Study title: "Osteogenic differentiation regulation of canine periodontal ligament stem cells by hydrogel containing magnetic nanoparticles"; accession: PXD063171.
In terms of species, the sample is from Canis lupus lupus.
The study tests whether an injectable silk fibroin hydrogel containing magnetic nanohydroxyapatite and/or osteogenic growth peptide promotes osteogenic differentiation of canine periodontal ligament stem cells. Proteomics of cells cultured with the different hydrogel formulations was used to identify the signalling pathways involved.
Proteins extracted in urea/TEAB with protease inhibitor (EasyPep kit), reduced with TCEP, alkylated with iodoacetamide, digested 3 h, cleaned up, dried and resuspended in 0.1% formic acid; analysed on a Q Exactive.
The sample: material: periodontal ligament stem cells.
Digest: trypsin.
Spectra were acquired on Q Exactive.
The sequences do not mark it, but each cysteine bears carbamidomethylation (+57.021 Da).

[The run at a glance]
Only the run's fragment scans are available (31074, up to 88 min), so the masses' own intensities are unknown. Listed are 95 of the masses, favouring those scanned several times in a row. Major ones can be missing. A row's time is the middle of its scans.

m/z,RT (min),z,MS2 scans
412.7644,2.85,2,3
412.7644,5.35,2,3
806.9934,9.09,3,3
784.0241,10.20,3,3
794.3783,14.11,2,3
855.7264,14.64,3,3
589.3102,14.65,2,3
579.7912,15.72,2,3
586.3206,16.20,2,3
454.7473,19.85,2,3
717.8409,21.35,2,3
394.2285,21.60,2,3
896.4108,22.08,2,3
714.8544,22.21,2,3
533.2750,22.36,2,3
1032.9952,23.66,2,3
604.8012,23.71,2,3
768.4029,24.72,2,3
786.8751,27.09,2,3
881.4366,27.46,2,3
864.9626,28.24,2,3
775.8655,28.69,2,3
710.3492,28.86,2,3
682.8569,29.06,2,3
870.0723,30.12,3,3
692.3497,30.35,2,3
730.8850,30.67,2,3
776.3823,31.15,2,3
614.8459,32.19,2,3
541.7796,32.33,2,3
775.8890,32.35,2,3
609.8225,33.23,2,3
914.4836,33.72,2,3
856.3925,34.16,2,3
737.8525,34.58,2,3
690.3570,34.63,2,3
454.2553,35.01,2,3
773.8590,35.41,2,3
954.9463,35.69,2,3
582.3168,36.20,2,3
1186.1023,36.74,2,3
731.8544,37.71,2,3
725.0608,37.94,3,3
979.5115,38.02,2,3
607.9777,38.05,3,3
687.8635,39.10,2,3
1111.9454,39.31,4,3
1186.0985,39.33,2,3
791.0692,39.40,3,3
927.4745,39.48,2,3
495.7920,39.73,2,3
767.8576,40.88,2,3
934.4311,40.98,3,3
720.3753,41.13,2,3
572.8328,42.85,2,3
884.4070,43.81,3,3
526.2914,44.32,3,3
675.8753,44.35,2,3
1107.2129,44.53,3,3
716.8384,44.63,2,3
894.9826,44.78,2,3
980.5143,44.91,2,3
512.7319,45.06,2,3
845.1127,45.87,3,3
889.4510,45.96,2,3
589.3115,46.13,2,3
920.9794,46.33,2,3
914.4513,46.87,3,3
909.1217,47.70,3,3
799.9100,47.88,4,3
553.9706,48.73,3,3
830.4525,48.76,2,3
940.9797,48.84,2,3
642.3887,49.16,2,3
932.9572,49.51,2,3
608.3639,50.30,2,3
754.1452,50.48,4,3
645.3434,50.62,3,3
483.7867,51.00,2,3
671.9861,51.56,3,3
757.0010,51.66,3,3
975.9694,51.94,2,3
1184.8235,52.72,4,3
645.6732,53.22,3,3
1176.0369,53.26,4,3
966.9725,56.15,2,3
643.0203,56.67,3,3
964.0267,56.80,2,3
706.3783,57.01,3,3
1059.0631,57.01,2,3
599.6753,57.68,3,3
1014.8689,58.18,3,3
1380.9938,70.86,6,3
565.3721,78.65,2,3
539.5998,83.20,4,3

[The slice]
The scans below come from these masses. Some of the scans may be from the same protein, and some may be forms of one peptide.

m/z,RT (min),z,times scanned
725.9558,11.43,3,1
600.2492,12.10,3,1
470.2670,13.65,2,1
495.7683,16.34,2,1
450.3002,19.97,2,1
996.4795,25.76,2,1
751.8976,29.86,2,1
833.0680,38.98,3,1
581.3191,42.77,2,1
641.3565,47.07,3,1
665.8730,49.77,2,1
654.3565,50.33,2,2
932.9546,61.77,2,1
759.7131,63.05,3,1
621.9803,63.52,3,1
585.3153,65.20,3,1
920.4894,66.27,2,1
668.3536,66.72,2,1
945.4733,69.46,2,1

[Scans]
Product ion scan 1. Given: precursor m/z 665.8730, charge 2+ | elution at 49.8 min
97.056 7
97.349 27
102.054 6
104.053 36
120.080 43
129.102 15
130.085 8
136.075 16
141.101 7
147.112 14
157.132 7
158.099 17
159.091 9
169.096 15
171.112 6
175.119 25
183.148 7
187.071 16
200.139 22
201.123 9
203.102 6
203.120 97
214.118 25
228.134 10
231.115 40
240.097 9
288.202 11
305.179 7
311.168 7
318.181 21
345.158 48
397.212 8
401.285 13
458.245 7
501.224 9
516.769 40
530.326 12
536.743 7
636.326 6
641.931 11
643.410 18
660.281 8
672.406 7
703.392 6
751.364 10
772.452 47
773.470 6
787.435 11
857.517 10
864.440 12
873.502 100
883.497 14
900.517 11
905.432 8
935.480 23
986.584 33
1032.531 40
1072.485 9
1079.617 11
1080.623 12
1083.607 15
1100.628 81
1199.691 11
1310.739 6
Matched peaks:
102.054	imm. E
104.053	imm. M
175.119	y1
200.139	int. NL-28
203.120	a2
214.118	int. VN
228.134	int. NL
231.115	b2
288.202	y2
345.158	b3
401.285	y3
458.245	b4
530.326	y4
643.410	y5
772.452	y6
873.502	y7
986.584	y8
1083.607	y9-17
1100.628	y9
1199.691	y10
Plausible peptides:
1. MVNLTELELIR - confident, 99%
Further peaks fit a co-eluting peptide: EGIPALDNFLDK, charge 2, m/z 666.35; its peaks: y1 147.112, b2 187.071, y6 751.364, y7 864.440, y8 935.480, y9 1032.531

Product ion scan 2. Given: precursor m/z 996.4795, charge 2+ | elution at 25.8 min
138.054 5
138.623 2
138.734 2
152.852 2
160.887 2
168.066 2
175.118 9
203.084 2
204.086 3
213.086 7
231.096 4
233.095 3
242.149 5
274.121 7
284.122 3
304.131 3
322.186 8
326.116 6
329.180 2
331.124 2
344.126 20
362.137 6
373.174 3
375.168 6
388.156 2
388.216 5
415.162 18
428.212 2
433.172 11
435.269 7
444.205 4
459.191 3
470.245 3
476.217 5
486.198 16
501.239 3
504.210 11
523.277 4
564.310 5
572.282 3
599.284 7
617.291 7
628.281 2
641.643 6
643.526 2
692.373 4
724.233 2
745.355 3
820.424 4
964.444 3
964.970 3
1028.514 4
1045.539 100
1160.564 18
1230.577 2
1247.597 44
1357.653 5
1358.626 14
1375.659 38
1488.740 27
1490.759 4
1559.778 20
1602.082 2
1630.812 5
Matched peaks:
175.118	y1
203.084	int. MA
213.086	b2-18
231.096	b2
233.095	int. TM
242.149	int. LQ
274.121	int. MAA
304.131	int. TMA
322.186	y2
329.180	int. LQS
331.124	int. QSD
344.126	b3-18
362.137	b3
375.168	int. TMAA
415.162	b4-18
433.172	b4
435.269	y3
444.205	int. LQSD
476.217	a5
486.198	b5-18
504.210	b5
523.277	y8^2
564.310	y4
599.284	b6-18
617.291	b6
692.373	y5
745.355	b7
820.424	y6
1028.514	y8-17
1045.539	y8
1160.564	y9
1230.577	y10-17
1247.597	y10
1357.653	y11-18
1358.626	y11-17
1375.659	y11
1488.740	y12
1559.778	y13
1630.812	y14
Plausible peptides:
1. ETMAALQSDPQQQELFR - confident, 99%

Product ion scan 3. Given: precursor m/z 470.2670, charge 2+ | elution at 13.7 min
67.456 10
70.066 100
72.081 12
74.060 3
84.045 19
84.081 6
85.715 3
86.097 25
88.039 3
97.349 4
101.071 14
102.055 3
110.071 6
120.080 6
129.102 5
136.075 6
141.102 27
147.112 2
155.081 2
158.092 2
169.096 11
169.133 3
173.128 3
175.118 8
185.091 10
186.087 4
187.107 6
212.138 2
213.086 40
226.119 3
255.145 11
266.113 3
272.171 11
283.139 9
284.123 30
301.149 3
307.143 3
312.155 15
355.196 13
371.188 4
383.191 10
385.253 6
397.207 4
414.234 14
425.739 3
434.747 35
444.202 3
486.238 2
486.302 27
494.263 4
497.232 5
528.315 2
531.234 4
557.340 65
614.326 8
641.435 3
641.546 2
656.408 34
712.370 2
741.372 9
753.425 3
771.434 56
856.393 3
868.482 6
Matched peaks:
70.066	imm. P
72.081	imm. V
74.060	imm. T
86.097	imm. L/I
88.039	imm. D
141.102	a2
158.092	y1-17
169.096	b2
175.118	y1
185.091	int. PD-28
213.086	int. PD
255.145	y2-17
266.113	b3-18
272.171	y2
284.123	b3
312.155	int. PDV
355.196	a4
383.191	b4
385.253	y3
425.739	y8-18^2
434.747	y8^2
486.302	y4
557.340	y5
656.408	y6
753.425	y7-18
771.434	y7
868.482	y8
Plausible peptides:
1. APDVATLPR - confident, 99%

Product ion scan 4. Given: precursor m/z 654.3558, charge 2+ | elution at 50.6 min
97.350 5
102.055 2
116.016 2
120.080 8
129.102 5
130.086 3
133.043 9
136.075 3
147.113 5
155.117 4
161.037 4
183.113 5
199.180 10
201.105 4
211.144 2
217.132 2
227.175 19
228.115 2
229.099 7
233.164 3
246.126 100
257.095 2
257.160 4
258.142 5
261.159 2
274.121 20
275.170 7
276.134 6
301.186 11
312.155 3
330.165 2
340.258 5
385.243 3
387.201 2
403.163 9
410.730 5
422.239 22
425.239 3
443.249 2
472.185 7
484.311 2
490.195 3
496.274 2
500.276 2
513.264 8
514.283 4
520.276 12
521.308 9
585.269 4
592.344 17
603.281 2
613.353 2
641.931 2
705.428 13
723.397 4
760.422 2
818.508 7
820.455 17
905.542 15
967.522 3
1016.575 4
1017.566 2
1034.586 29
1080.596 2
Matched peaks:
102.055	imm. E
120.080	imm. F
129.102	y1-18
130.086	y1-17
133.043	a1
147.113	y1
246.126	a2
257.160	y2-18
258.142	y2-17
274.121	b2
275.170	y2
276.134	int. FQ
312.155	int. IES-18
330.165	int. IES
385.243	int. SLIA
403.163	b3
422.239	y3
443.249	int. IESL
472.185	b4-18
490.195	b4
521.308	y4
585.269	b5-18
592.344	y5
603.281	b5
705.428	y6
818.508	y7
905.542	y8
1016.575	y9-18
1017.566	y9-17
1034.586	y9
Plausible peptides:
1. CIESLIAVFQK - confident, 99%
Further peaks fit a co-eluting peptide: IIIFPPIPDPGK, charge 2, m/z 653.89; its peaks: b2 227.175, y3 301.186, b3 340.258, y5 513.264, y7 723.397, y8 820.455, y9 967.522

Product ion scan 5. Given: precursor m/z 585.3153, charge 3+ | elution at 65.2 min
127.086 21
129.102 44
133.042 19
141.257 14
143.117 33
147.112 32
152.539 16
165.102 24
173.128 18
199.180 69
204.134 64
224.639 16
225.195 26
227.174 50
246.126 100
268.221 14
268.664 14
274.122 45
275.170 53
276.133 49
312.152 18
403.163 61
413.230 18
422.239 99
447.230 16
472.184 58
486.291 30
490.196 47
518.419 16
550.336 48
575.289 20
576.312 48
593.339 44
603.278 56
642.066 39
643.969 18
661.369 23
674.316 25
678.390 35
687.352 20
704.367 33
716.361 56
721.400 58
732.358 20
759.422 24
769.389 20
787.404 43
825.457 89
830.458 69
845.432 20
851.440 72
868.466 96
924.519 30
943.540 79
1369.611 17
Compared with scan 4, the neutral mass is about 446.23 Da heavier. Recurring here: scan 4's b2, b3, b4, b5 and y1. Moved by the same mass: scan 4's y2 to 721.400 (y6 here), y3 to 868.466 (y7 here).
Matched peaks:
129.102	y1-18
133.042	a1
147.112	y1
199.180	int. LI-28
204.134	y2
227.174	int. LI
246.126	a2
274.122	b2
275.170	y3
276.133	int. FQ
403.163	b3
422.239	y4
472.184	b4-18
490.196	b4
576.312	y5-17
593.339	y5
603.278	b5
704.367	y6-17
716.361	b6
721.400	y6
769.389	b7-18
787.404	b7
851.440	y7-17
868.466	y7
Plausible peptides:
1. CIESLIAVFQK[Carbamyl]FAGK - probable, 90%

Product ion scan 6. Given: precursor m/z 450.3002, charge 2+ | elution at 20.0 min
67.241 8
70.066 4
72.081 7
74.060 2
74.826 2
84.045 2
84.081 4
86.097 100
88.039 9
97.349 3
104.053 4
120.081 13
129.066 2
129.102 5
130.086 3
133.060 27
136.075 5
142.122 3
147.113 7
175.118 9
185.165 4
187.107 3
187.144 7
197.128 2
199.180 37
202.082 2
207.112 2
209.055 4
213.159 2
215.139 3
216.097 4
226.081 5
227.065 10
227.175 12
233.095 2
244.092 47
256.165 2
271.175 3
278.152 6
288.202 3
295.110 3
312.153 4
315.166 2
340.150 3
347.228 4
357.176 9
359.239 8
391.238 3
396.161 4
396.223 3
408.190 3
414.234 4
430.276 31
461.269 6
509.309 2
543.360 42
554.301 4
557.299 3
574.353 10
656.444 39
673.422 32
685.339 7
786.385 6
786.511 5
Matched peaks:
72.081	imm. V
84.081	imm. K-17
86.097	imm. L/I
129.102	y1-18
130.086	y1-17
147.113	y1
199.180	a2
227.175	b2
315.166	int. LNS
347.228	y3
414.234	int. VLNS
461.269	y4
574.353	y5
673.422	y6
786.511	y7
Plausible peptides:
1. LIVLNSLK - confident, 98%
Further peaks fit a co-eluting peptide: DQLLAAIR, charge 2, m/z 450.27; its peaks: y1 175.118, b2 244.092, y2 288.202, b3 357.176, y3 359.239, y4 430.276, y5 543.360, y6 656.444

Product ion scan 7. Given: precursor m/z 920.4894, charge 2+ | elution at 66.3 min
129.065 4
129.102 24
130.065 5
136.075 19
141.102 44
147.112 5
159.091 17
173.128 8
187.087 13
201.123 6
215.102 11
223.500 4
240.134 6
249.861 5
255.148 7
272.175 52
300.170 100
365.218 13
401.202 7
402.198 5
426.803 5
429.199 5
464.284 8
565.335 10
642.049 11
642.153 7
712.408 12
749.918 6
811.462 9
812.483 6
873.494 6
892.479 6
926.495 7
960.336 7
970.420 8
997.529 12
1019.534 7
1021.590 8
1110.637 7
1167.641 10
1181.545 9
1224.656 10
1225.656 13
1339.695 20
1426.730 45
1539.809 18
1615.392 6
Matched peaks:
129.102	y1-18
147.112	y1
159.091	imm. W
201.123	y2-17
215.102	int. DV
272.175	a2
300.170	b2
365.218	y3
464.284	y4
565.335	y5
712.408	y6
811.462	y7
926.495	y8
997.529	y9
1110.637	y10
1167.641	y11
1224.656	y12
1225.656	y12 13C
1339.695	y13
1426.730	y14
1539.809	y15
Plausible peptides:
1. IWISN[Deamidated]GGLADVFTVFAK with an M+1 precursor - probable, 90%

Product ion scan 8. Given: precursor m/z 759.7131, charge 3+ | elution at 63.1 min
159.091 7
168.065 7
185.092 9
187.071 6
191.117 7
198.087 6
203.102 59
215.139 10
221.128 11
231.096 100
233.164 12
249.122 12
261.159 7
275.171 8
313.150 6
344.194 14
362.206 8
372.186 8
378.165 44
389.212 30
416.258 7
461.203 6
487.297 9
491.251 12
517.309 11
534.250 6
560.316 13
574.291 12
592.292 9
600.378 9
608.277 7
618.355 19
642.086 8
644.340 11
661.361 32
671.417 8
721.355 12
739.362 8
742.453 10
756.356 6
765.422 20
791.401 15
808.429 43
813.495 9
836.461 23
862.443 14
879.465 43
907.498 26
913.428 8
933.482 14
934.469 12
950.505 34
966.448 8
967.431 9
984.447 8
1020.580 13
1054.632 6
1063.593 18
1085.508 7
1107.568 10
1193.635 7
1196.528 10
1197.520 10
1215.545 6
Matched peaks:
203.102	a2
215.139	int. LT
221.128	int. TF-28
231.096	b2
233.164	int. FL-28
249.122	int. TF
261.159	int. FL
275.171	y2
344.194	int. FLT-18
362.206	int. FLT
372.186	y3-17
378.165	b3
389.212	y3
491.251	b4
560.316	y4
574.291	b5-18
592.292	b5
644.340	y5-17
661.361	y5
721.355	b6-18
739.362	b6
791.401	y6-17
808.429	y6
862.443	y7-17
879.465	y7
933.482	y8-17
950.505	y8
966.448	b8-18
967.431	b8-17
984.447	b8
1063.593	y9
1085.508	b9
1196.528	b10-18
1197.520	b10-17
Plausible peptides:
1. TEFLTFMNTELAAFTK[Carbamyl]NQK - probable, 90%

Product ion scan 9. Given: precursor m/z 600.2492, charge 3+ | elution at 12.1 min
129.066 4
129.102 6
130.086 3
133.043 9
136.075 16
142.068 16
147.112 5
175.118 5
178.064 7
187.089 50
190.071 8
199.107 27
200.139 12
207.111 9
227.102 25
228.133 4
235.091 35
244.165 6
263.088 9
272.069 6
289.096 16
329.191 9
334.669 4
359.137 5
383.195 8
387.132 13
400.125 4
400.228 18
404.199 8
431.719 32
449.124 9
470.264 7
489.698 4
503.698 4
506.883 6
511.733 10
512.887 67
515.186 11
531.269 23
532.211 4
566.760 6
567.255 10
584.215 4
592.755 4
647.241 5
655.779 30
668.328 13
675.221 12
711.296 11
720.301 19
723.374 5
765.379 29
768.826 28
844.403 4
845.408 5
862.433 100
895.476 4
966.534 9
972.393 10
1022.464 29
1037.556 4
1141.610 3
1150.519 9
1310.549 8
Matched peaks:
129.066	int. AG
133.043	imm. C(cam)
175.118	y1
199.107	int. PE-28
227.102	int. PE
235.091	a2
263.088	b2
289.096	int. CQ
329.191	y3
334.669	y6^2
383.195	y7^2
387.132	int. PEC
400.228	y4
431.719	y8^2
449.124	int. CQC
511.733	y9^2
512.887	y13^3
531.269	y5
567.255	y10-17^2
655.779	y11^2
668.328	y6
675.221	int. PECQC
711.296	y12-18^2
720.301	y12^2
765.379	y7
768.826	y13^2
845.408	y8-17
862.433	y8
1022.464	y9
1150.519	y10
1310.549	y11
Plausible peptides:
1. MMPECQCPPHMAGPR - confident, 99%

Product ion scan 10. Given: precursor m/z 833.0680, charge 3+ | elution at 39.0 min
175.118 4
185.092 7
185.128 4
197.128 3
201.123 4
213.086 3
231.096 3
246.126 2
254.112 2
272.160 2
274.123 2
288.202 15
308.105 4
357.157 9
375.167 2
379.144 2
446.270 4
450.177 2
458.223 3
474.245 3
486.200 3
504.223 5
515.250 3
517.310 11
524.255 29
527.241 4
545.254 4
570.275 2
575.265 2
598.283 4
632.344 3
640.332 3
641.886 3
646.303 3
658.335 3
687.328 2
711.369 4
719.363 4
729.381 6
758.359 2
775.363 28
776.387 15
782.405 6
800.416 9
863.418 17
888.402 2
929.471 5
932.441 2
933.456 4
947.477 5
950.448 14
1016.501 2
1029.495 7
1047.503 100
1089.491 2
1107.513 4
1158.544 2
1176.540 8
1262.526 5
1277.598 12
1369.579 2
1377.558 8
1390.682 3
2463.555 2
Matched peaks:
175.118	y1
185.092	int. PS
185.128	b2
201.123	int. SI
213.086	int. TE-18
231.096	int. TE
246.126	int. CL-28
272.160	b3
274.123	int. CL
288.202	y2
308.105	int. FC
357.157	int. CLT-18
375.167	int. CLT
379.144	int. AFC
446.270	y4
450.177	int. AAFC
458.223	b5
515.250	y11-18^2
517.310	y5
524.255	y11^2
527.241	b6-18
545.254	b6
632.344	y6
640.332	b7-18
658.335	b7
687.328	y14-17^2
711.369	b8-18
719.363	y7
729.381	b8
776.387	y8
782.405	b9-18
800.416	b9
863.418	y9
929.471	b10-18
932.441	y10-18
947.477	b10
950.448	y10
1029.495	y11-18
1047.503	y11
1089.491	b11-18
1107.513	b11
1158.544	y12-18
1176.540	y12
1277.598	y13
1390.682	y14
Plausible peptides:
1. LASGESIAAFCLTEPSSGSDAASIR - confident, 99%

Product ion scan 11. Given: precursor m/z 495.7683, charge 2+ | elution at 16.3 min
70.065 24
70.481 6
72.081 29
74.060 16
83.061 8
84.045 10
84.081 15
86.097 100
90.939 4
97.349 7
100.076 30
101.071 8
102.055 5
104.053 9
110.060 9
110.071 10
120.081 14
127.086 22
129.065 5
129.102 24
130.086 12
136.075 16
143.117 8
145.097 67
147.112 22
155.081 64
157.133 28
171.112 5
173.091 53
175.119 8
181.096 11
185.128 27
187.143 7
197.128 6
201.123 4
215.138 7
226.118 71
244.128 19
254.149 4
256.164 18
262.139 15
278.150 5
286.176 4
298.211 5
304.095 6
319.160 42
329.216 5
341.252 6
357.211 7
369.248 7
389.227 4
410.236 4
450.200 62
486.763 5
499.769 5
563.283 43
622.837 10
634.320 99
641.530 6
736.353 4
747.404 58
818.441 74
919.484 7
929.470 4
Matched peaks:
74.060	imm. T
84.081	imm. K-17
86.097	imm. L/I
104.053	imm. M
129.102	y1-18
130.086	y1-17
145.097	a2
147.112	y1
155.081	b2-18
157.133	int. AL-28
173.091	b2
185.128	int. AL
226.118	b3-18
244.128	b3
256.164	int. ALA
262.139	y2
286.176	int. TAL
298.211	int. LAI
304.095	int. MGD
319.160	y3
329.216	a4
357.211	b4
369.248	int. ALAI
410.236	b5-18
450.200	y4
486.763	precursor-18^2
563.283	y5
634.320	y6
747.404	y7
818.441	y8
919.484	y9
Plausible peptides:
1. ATALAIMGDK - confident, 99%

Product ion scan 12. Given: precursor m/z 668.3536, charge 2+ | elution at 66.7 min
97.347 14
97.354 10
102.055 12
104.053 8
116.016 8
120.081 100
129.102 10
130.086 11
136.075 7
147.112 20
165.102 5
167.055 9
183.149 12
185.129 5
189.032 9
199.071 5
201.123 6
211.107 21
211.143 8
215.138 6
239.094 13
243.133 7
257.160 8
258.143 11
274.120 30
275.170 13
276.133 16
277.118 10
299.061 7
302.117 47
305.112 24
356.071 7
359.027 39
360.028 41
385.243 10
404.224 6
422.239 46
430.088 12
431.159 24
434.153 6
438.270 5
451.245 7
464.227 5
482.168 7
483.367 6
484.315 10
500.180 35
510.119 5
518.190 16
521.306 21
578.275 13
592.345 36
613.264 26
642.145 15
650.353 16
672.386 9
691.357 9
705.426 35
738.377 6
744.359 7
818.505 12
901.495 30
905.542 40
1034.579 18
Relative to scan 4, the neutral mass is about 28.00 Da heavier. Shared peaks include scan 4's y2, y3, y4, y5, y6, y7, y8 and y9. Moved by the same mass: scan 4's b2 to 302.117, b3 to 431.159, b4 to 518.190.
Matched peaks:
102.055	imm. E
120.081	imm. F
129.102	y1-18
130.086	y1-17
147.112	y1
185.129	int. IA
189.032	b1
201.123	int. SL
215.138	int. IE-28
243.133	int. IE
257.160	y2-18
258.143	y2-17
274.120	a2
275.170	y2
276.133	int. FQ
302.117	b2
385.243	int. SLIA
422.239	y3
431.159	b3
500.180	b4-18
518.190	b4
521.306	y4
592.345	y5
613.264	b5-18
705.426	y6
744.359	b6
818.505	y7
905.542	y8
1034.579	y9
Plausible peptides:
1. [Formyl]-CIESLIAVFQK - probable, 90%

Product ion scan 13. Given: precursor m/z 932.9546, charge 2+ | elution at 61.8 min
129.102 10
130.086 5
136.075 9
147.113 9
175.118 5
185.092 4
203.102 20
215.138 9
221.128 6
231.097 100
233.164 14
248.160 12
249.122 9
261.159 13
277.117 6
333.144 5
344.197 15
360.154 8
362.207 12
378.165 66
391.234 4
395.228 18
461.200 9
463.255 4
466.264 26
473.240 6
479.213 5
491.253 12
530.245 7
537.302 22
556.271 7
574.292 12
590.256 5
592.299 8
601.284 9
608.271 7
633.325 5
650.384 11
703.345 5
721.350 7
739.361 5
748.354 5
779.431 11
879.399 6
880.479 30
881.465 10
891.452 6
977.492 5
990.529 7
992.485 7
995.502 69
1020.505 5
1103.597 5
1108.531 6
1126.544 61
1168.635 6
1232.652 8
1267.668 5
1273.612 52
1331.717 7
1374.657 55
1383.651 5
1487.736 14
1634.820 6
Against scan 8, this peptide measures about 412.22 Da lighter. Shared peaks include scan 8's b2, b3, b4, b5 and b6.
Matched peaks:
129.102	y1-18
130.086	y1-17
147.113	y1
203.102	a2
215.138	int. LT
221.128	int. TF-28
231.097	b2
233.164	int. FL-28
248.160	y2
249.122	int. TF
261.159	int. FL
277.117	int. EF
344.197	int. FLT-18
360.154	b3-18
362.207	int. FLT
378.165	b3
395.228	y3
463.255	a4
466.264	y4
473.240	b4-18
491.253	b4
537.302	y5
592.299	b5
650.384	y6
721.350	b6-18
739.361	b6
779.431	y7
880.479	y8
977.492	y9-18
995.502	y9
1108.531	y10-18
1126.544	y10
1273.612	y11
1374.657	y12
1487.736	y13
1634.820	y14
Plausible peptides:
1. TEFLTFMN[Deamidated]TELAAFTK - confident, 99%

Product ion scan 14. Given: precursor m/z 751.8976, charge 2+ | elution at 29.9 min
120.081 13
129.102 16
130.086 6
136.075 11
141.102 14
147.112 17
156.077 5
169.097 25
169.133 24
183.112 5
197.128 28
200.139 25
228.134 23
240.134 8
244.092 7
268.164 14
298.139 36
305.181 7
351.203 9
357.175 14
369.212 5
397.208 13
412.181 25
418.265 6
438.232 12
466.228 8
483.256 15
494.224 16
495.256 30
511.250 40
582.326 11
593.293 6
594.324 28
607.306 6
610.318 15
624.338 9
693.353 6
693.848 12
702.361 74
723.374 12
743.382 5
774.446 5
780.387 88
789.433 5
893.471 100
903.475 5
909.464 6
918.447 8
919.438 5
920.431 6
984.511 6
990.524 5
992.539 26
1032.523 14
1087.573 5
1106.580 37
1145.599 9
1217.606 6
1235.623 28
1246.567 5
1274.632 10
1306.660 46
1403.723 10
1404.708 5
Matched peaks:
120.081	imm. F
129.102	y1-18
130.086	y1-17
141.102	int. PA-28
147.112	y1
169.097	int. PA
169.133	a2
197.128	b2
244.092	int. EN
268.164	b3
298.139	int. PAE
351.203	y3
369.212	a4
397.208	b4
412.181	int. PAEN
438.232	y4
483.256	a5
494.224	b5-17
495.256	y5
511.250	b5
582.326	a6
593.293	b6-17
594.324	y6
610.318	b6
624.338	int. PAENVL
693.353	y14-18^2
693.848	y14-17^2
702.361	y14^2
743.382	precursor-17^2
780.387	y8
893.471	y9
909.464	b9
990.524	b10-18
992.539	y10
1106.580	y11
1217.606	y12-18
1235.623	y12
1306.660	y13
1403.723	y14
Plausible peptides:
1. VPAENVLGEVGSGFK - confident, 99%

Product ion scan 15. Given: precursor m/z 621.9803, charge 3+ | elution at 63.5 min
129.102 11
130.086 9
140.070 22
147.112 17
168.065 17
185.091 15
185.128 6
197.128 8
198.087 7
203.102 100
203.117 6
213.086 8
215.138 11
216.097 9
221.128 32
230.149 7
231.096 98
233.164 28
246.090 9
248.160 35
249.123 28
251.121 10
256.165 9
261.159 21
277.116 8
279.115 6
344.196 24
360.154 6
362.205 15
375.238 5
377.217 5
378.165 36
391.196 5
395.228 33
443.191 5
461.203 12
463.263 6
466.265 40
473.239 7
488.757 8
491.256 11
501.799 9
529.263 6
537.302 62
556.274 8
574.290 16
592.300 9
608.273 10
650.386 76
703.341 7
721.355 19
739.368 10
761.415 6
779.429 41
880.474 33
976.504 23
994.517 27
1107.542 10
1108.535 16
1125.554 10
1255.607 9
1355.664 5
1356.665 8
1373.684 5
Against scan 13, the neutral mass is about 0.98 Da lighter. Shared peaks include scan 13's y1, y2, y3, y4, y5, y6, y7 and y8. Moved by the same mass: that scan's y9 to 994.517, y10 to 1125.554, y12 to 1373.684.
Matched peaks:
129.102	y1-18
130.086	y1-17
147.112	y1
185.128	int. LA
197.128	int. LT-18
198.087	int. NT-18
203.102	a2
213.086	b2-18
215.138	int. LT
216.097	int. NT
221.128	int. TF-28
230.149	y2-18
231.096	b2
233.164	int. FL-28
246.090	int. MN
248.160	y2
249.123	int. TF
251.121	int. FM-28
256.165	int. LAA
261.159	int. FL
277.116	int. EF
279.115	int. FM
344.196	int. FLT-18
360.154	b3-18
362.205	int. FLT
377.217	y3-18
378.165	b3
391.196	int. AAFT
395.228	y3
466.265	y4
473.239	b4-18
488.757	y9-18^2
537.302	y5
574.290	b5-18
592.300	b5
650.386	y6
721.355	b6-18
739.368	b6
761.415	y7-18
779.429	y7
880.474	y8
976.504	y9-18
994.517	y9
1107.542	y10-18
1108.535	y10-17
1125.554	y10
1255.607	y11-17
1355.664	y12-18
1373.684	y12
Plausible peptides:
1. TEFLTFMNTELAAFTK - confident, 99%

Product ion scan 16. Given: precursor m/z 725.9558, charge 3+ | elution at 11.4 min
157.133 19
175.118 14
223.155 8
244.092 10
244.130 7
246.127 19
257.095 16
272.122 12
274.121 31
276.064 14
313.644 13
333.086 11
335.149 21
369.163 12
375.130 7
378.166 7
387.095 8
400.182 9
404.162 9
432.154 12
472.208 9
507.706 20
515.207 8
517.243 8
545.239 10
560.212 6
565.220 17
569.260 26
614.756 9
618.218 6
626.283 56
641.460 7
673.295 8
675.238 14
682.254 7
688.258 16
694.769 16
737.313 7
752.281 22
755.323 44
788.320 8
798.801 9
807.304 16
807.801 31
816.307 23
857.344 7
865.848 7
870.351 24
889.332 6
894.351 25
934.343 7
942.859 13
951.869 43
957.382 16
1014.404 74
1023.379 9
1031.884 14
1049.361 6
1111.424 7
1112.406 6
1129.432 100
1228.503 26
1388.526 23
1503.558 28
Matched peaks:
175.118	y1
244.092	int. QD
246.127	a2
272.122	int. N[Deamidated]GV
274.121	b2
276.064	int. CN[Deamidated]
313.644	y5^2
333.086	int. CN[Deamidated]G
335.149	y2
369.163	y6-18^2
375.130	int. DCV
378.166	y6^2
400.182	int. N[Deamidated]GVQ
432.154	int. CN[Deamidated]GV
472.208	y3
507.706	y9^2
517.243	a5
545.239	b5
565.220	y10^2
569.260	y4
614.756	y11^2
626.283	y5
673.295	b6
688.258	y18^3
694.769	y12^2
737.313	y6-18
752.281	y13^2
755.323	y6
788.320	b7
807.304	y14-18^2
807.801	y14-17^2
816.307	y14^2
865.848	y15^2
870.351	y7
894.351	y16^2
942.859	y17-18^2
951.869	y17^2
957.382	y8
1014.404	y9
1023.379	y18-17^2
1031.884	y18^2
1111.424	y10-18
1112.406	y10-17
1129.432	y10
1228.503	y11
1388.526	y12
1503.558	y13
Plausible peptides:
1. LCN[Deamidated]GVQDCVDGSDEGPHCR - confident, 99%

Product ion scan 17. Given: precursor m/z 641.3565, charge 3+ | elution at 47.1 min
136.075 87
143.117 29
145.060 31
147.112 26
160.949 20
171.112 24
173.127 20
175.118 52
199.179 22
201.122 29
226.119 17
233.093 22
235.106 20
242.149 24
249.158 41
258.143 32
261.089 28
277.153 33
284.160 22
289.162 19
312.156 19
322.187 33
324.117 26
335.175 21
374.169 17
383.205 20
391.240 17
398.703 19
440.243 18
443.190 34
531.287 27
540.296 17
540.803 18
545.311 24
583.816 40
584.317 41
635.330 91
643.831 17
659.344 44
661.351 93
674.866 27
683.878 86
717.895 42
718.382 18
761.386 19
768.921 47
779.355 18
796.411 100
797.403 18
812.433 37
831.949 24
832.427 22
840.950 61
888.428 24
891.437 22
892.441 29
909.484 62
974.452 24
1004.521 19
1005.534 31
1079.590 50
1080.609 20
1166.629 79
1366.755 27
Matched peaks:
143.117	int. GL-28
145.060	int. GS
171.112	int. GL
173.127	int. LS-28
175.118	y1
201.122	int. LS
242.149	b3
258.143	int. LGS
289.162	y2
398.703	y6^2
531.287	y4
540.296	y9^2
540.803	y9^2 13C
583.816	y10^2
584.317	y10^2 13C
659.344	y5
674.866	y12-18^2
683.878	y12^2
768.921	y14^2
796.411	y6
812.433	y15^2
831.949	y16-18^2
832.427	y16-17^2
840.950	y16^2
909.484	y7
1005.534	y8-17
1079.590	y9
1166.629	y10
1366.755	y12
Plausible peptides:
1. AGLGSGLSLSGIIHQELNR - confident, 99%

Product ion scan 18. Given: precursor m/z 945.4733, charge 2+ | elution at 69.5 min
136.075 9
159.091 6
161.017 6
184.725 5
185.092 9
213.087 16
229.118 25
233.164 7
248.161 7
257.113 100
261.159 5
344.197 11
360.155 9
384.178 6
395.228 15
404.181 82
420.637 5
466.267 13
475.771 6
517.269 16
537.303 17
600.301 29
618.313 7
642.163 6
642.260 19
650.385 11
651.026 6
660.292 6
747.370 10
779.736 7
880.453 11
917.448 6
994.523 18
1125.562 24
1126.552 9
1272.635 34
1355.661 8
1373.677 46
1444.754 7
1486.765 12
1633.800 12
Relative to scan 15, this peptide measures about 26.01 Da heavier. Shared peaks include scan 15's y2, y3, y4, y5, y6, y9, y10 and y12. Moved by the same mass: that scan's b2 to 257.113, b3 to 404.181, b5 to 618.313.
Matched peaks:
229.118	a2
233.164	int. FL-28
248.161	y2
257.113	b2
261.159	int. FL
395.228	y3
404.181	b3
466.267	y4
517.269	b4
537.303	y5
600.301	b5-18
618.313	b5
650.385	y6
747.370	b6-18
994.523	y9
1125.562	y10
1272.635	y11
1355.661	y12-18
1373.677	y12
1486.765	y13
Plausible peptides:
1. [Delta:H(2)C(2)]-TEFLTFMNTELAAFTK - probable, 85%

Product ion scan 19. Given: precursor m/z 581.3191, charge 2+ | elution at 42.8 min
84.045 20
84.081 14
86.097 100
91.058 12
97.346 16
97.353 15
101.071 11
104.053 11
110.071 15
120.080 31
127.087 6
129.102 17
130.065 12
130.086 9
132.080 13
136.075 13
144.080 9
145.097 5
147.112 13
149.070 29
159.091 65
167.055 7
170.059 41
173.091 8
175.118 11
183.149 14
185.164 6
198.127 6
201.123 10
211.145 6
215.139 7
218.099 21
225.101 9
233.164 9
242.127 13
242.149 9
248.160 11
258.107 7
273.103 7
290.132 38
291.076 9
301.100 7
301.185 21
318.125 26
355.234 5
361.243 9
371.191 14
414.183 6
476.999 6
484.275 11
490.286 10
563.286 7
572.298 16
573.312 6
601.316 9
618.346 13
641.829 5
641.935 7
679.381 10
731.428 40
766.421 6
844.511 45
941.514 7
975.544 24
Matched peaks:
84.045	imm. E-18
84.081	imm. K-17
86.097	imm. L/I
101.071	imm. Q
104.053	imm. M
129.102	y1-18
130.086	y1-17
147.112	y1
159.091	imm. W
215.139	int. LT
242.149	int. IQ
248.160	y2
258.107	int. QE
290.132	a2
318.125	b2
355.234	int. IIQ
361.243	y3
371.191	int. IQE
484.275	int. IIQE
490.286	y4
601.316	y5-17
618.346	y5
731.428	y6
844.511	y7
975.544	y8
Plausible peptides:
1. WMIIQELTK - confident, 99%

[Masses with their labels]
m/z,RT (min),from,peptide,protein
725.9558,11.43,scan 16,LCN[Deamidated]GVQDCVDGSDEGPHCR,LRP1
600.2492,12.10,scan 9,MMPECQCPPHMAGPR,LRP1
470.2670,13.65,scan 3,APDVATLPR,NCSTN
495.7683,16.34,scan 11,ATALAIMGDK,LRP1
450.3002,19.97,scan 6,LIVLNSLK,LRRC8A
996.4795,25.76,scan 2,ETMAALQSDPQQQELFR,ACADVL
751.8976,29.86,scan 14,VPAENVLGEVGSGFK,ACADVL
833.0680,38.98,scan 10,LASGESIAAFCLTEPSSGSDAASIR,ACADVL
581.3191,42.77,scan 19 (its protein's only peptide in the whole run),WMIIQELTK,MT-ND2 (rests on one peptide)
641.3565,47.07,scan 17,AGLGSGLSLSGIIHQELNR,ACADVL
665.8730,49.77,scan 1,MVNLTELELIR,LRRC8A
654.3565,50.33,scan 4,CIESLIAVFQK,Protein S100-A11 (A0A8C0MW56)
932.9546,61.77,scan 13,TEFLTFMN[Deamidated]TELAAFTK,Protein S100-A11 (A0A8C0MW56)
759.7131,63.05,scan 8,TEFLTFMNTELAAFTK[Carbamyl]NQK,Protein S100-A11 (A0A8C0MW56)
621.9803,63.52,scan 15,TEFLTFMNTELAAFTK,Protein S100-A11 (A0A8C0MW56)
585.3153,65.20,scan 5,CIESLIAVFQK[Carbamyl]FAGK,Protein S100-A11 (A0A8C0MW56)
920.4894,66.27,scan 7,IWISN[Deamidated]GGLADVFTVFAK with an M+1 precursor,ACADVL
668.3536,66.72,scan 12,[Formyl]-CIESLIAVFQK,Protein S100-A11 (A0A8C0MW56)
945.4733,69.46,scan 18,[Delta:H(2)C(2)]-TEFLTFMNTELAAFTK,Protein S100-A11 (A0A8C0MW56)

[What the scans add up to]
- Scans 1 and 6: 2 peptides of Volume-regulated anion channel subunit LRRC8A (LRRC8A, A0A8C0MGY0). These scans cover residues 581-588 and 590-600 of its 810 residues.
- Scans 2, 7, 10, 14 and 17: 5 peptides of Very long-chain specific acyl-CoA dehydrogenase, mitochondrial (ACADVL, A0A8C0QBB6). These scans cover residues 225-249, 268-284, 337-351, 533-551 and 636-652 of its 675 residues.
- Scans 4, 5, 8, 12, 13, 15 and 18: 4 peptides of Protein S100-A11 (A0A8C0MW56). These scans cover residues 269-283 and 293-311 of its 359 residues.
- Scans 9, 11 and 16: 3 peptides of Prolow-density lipoprotein receptor-related protein 1 (LRP1, A0A8C0S9N5). These scans cover residues 91-109, 1789-1798 and 4393-4407 of its 4545 residues.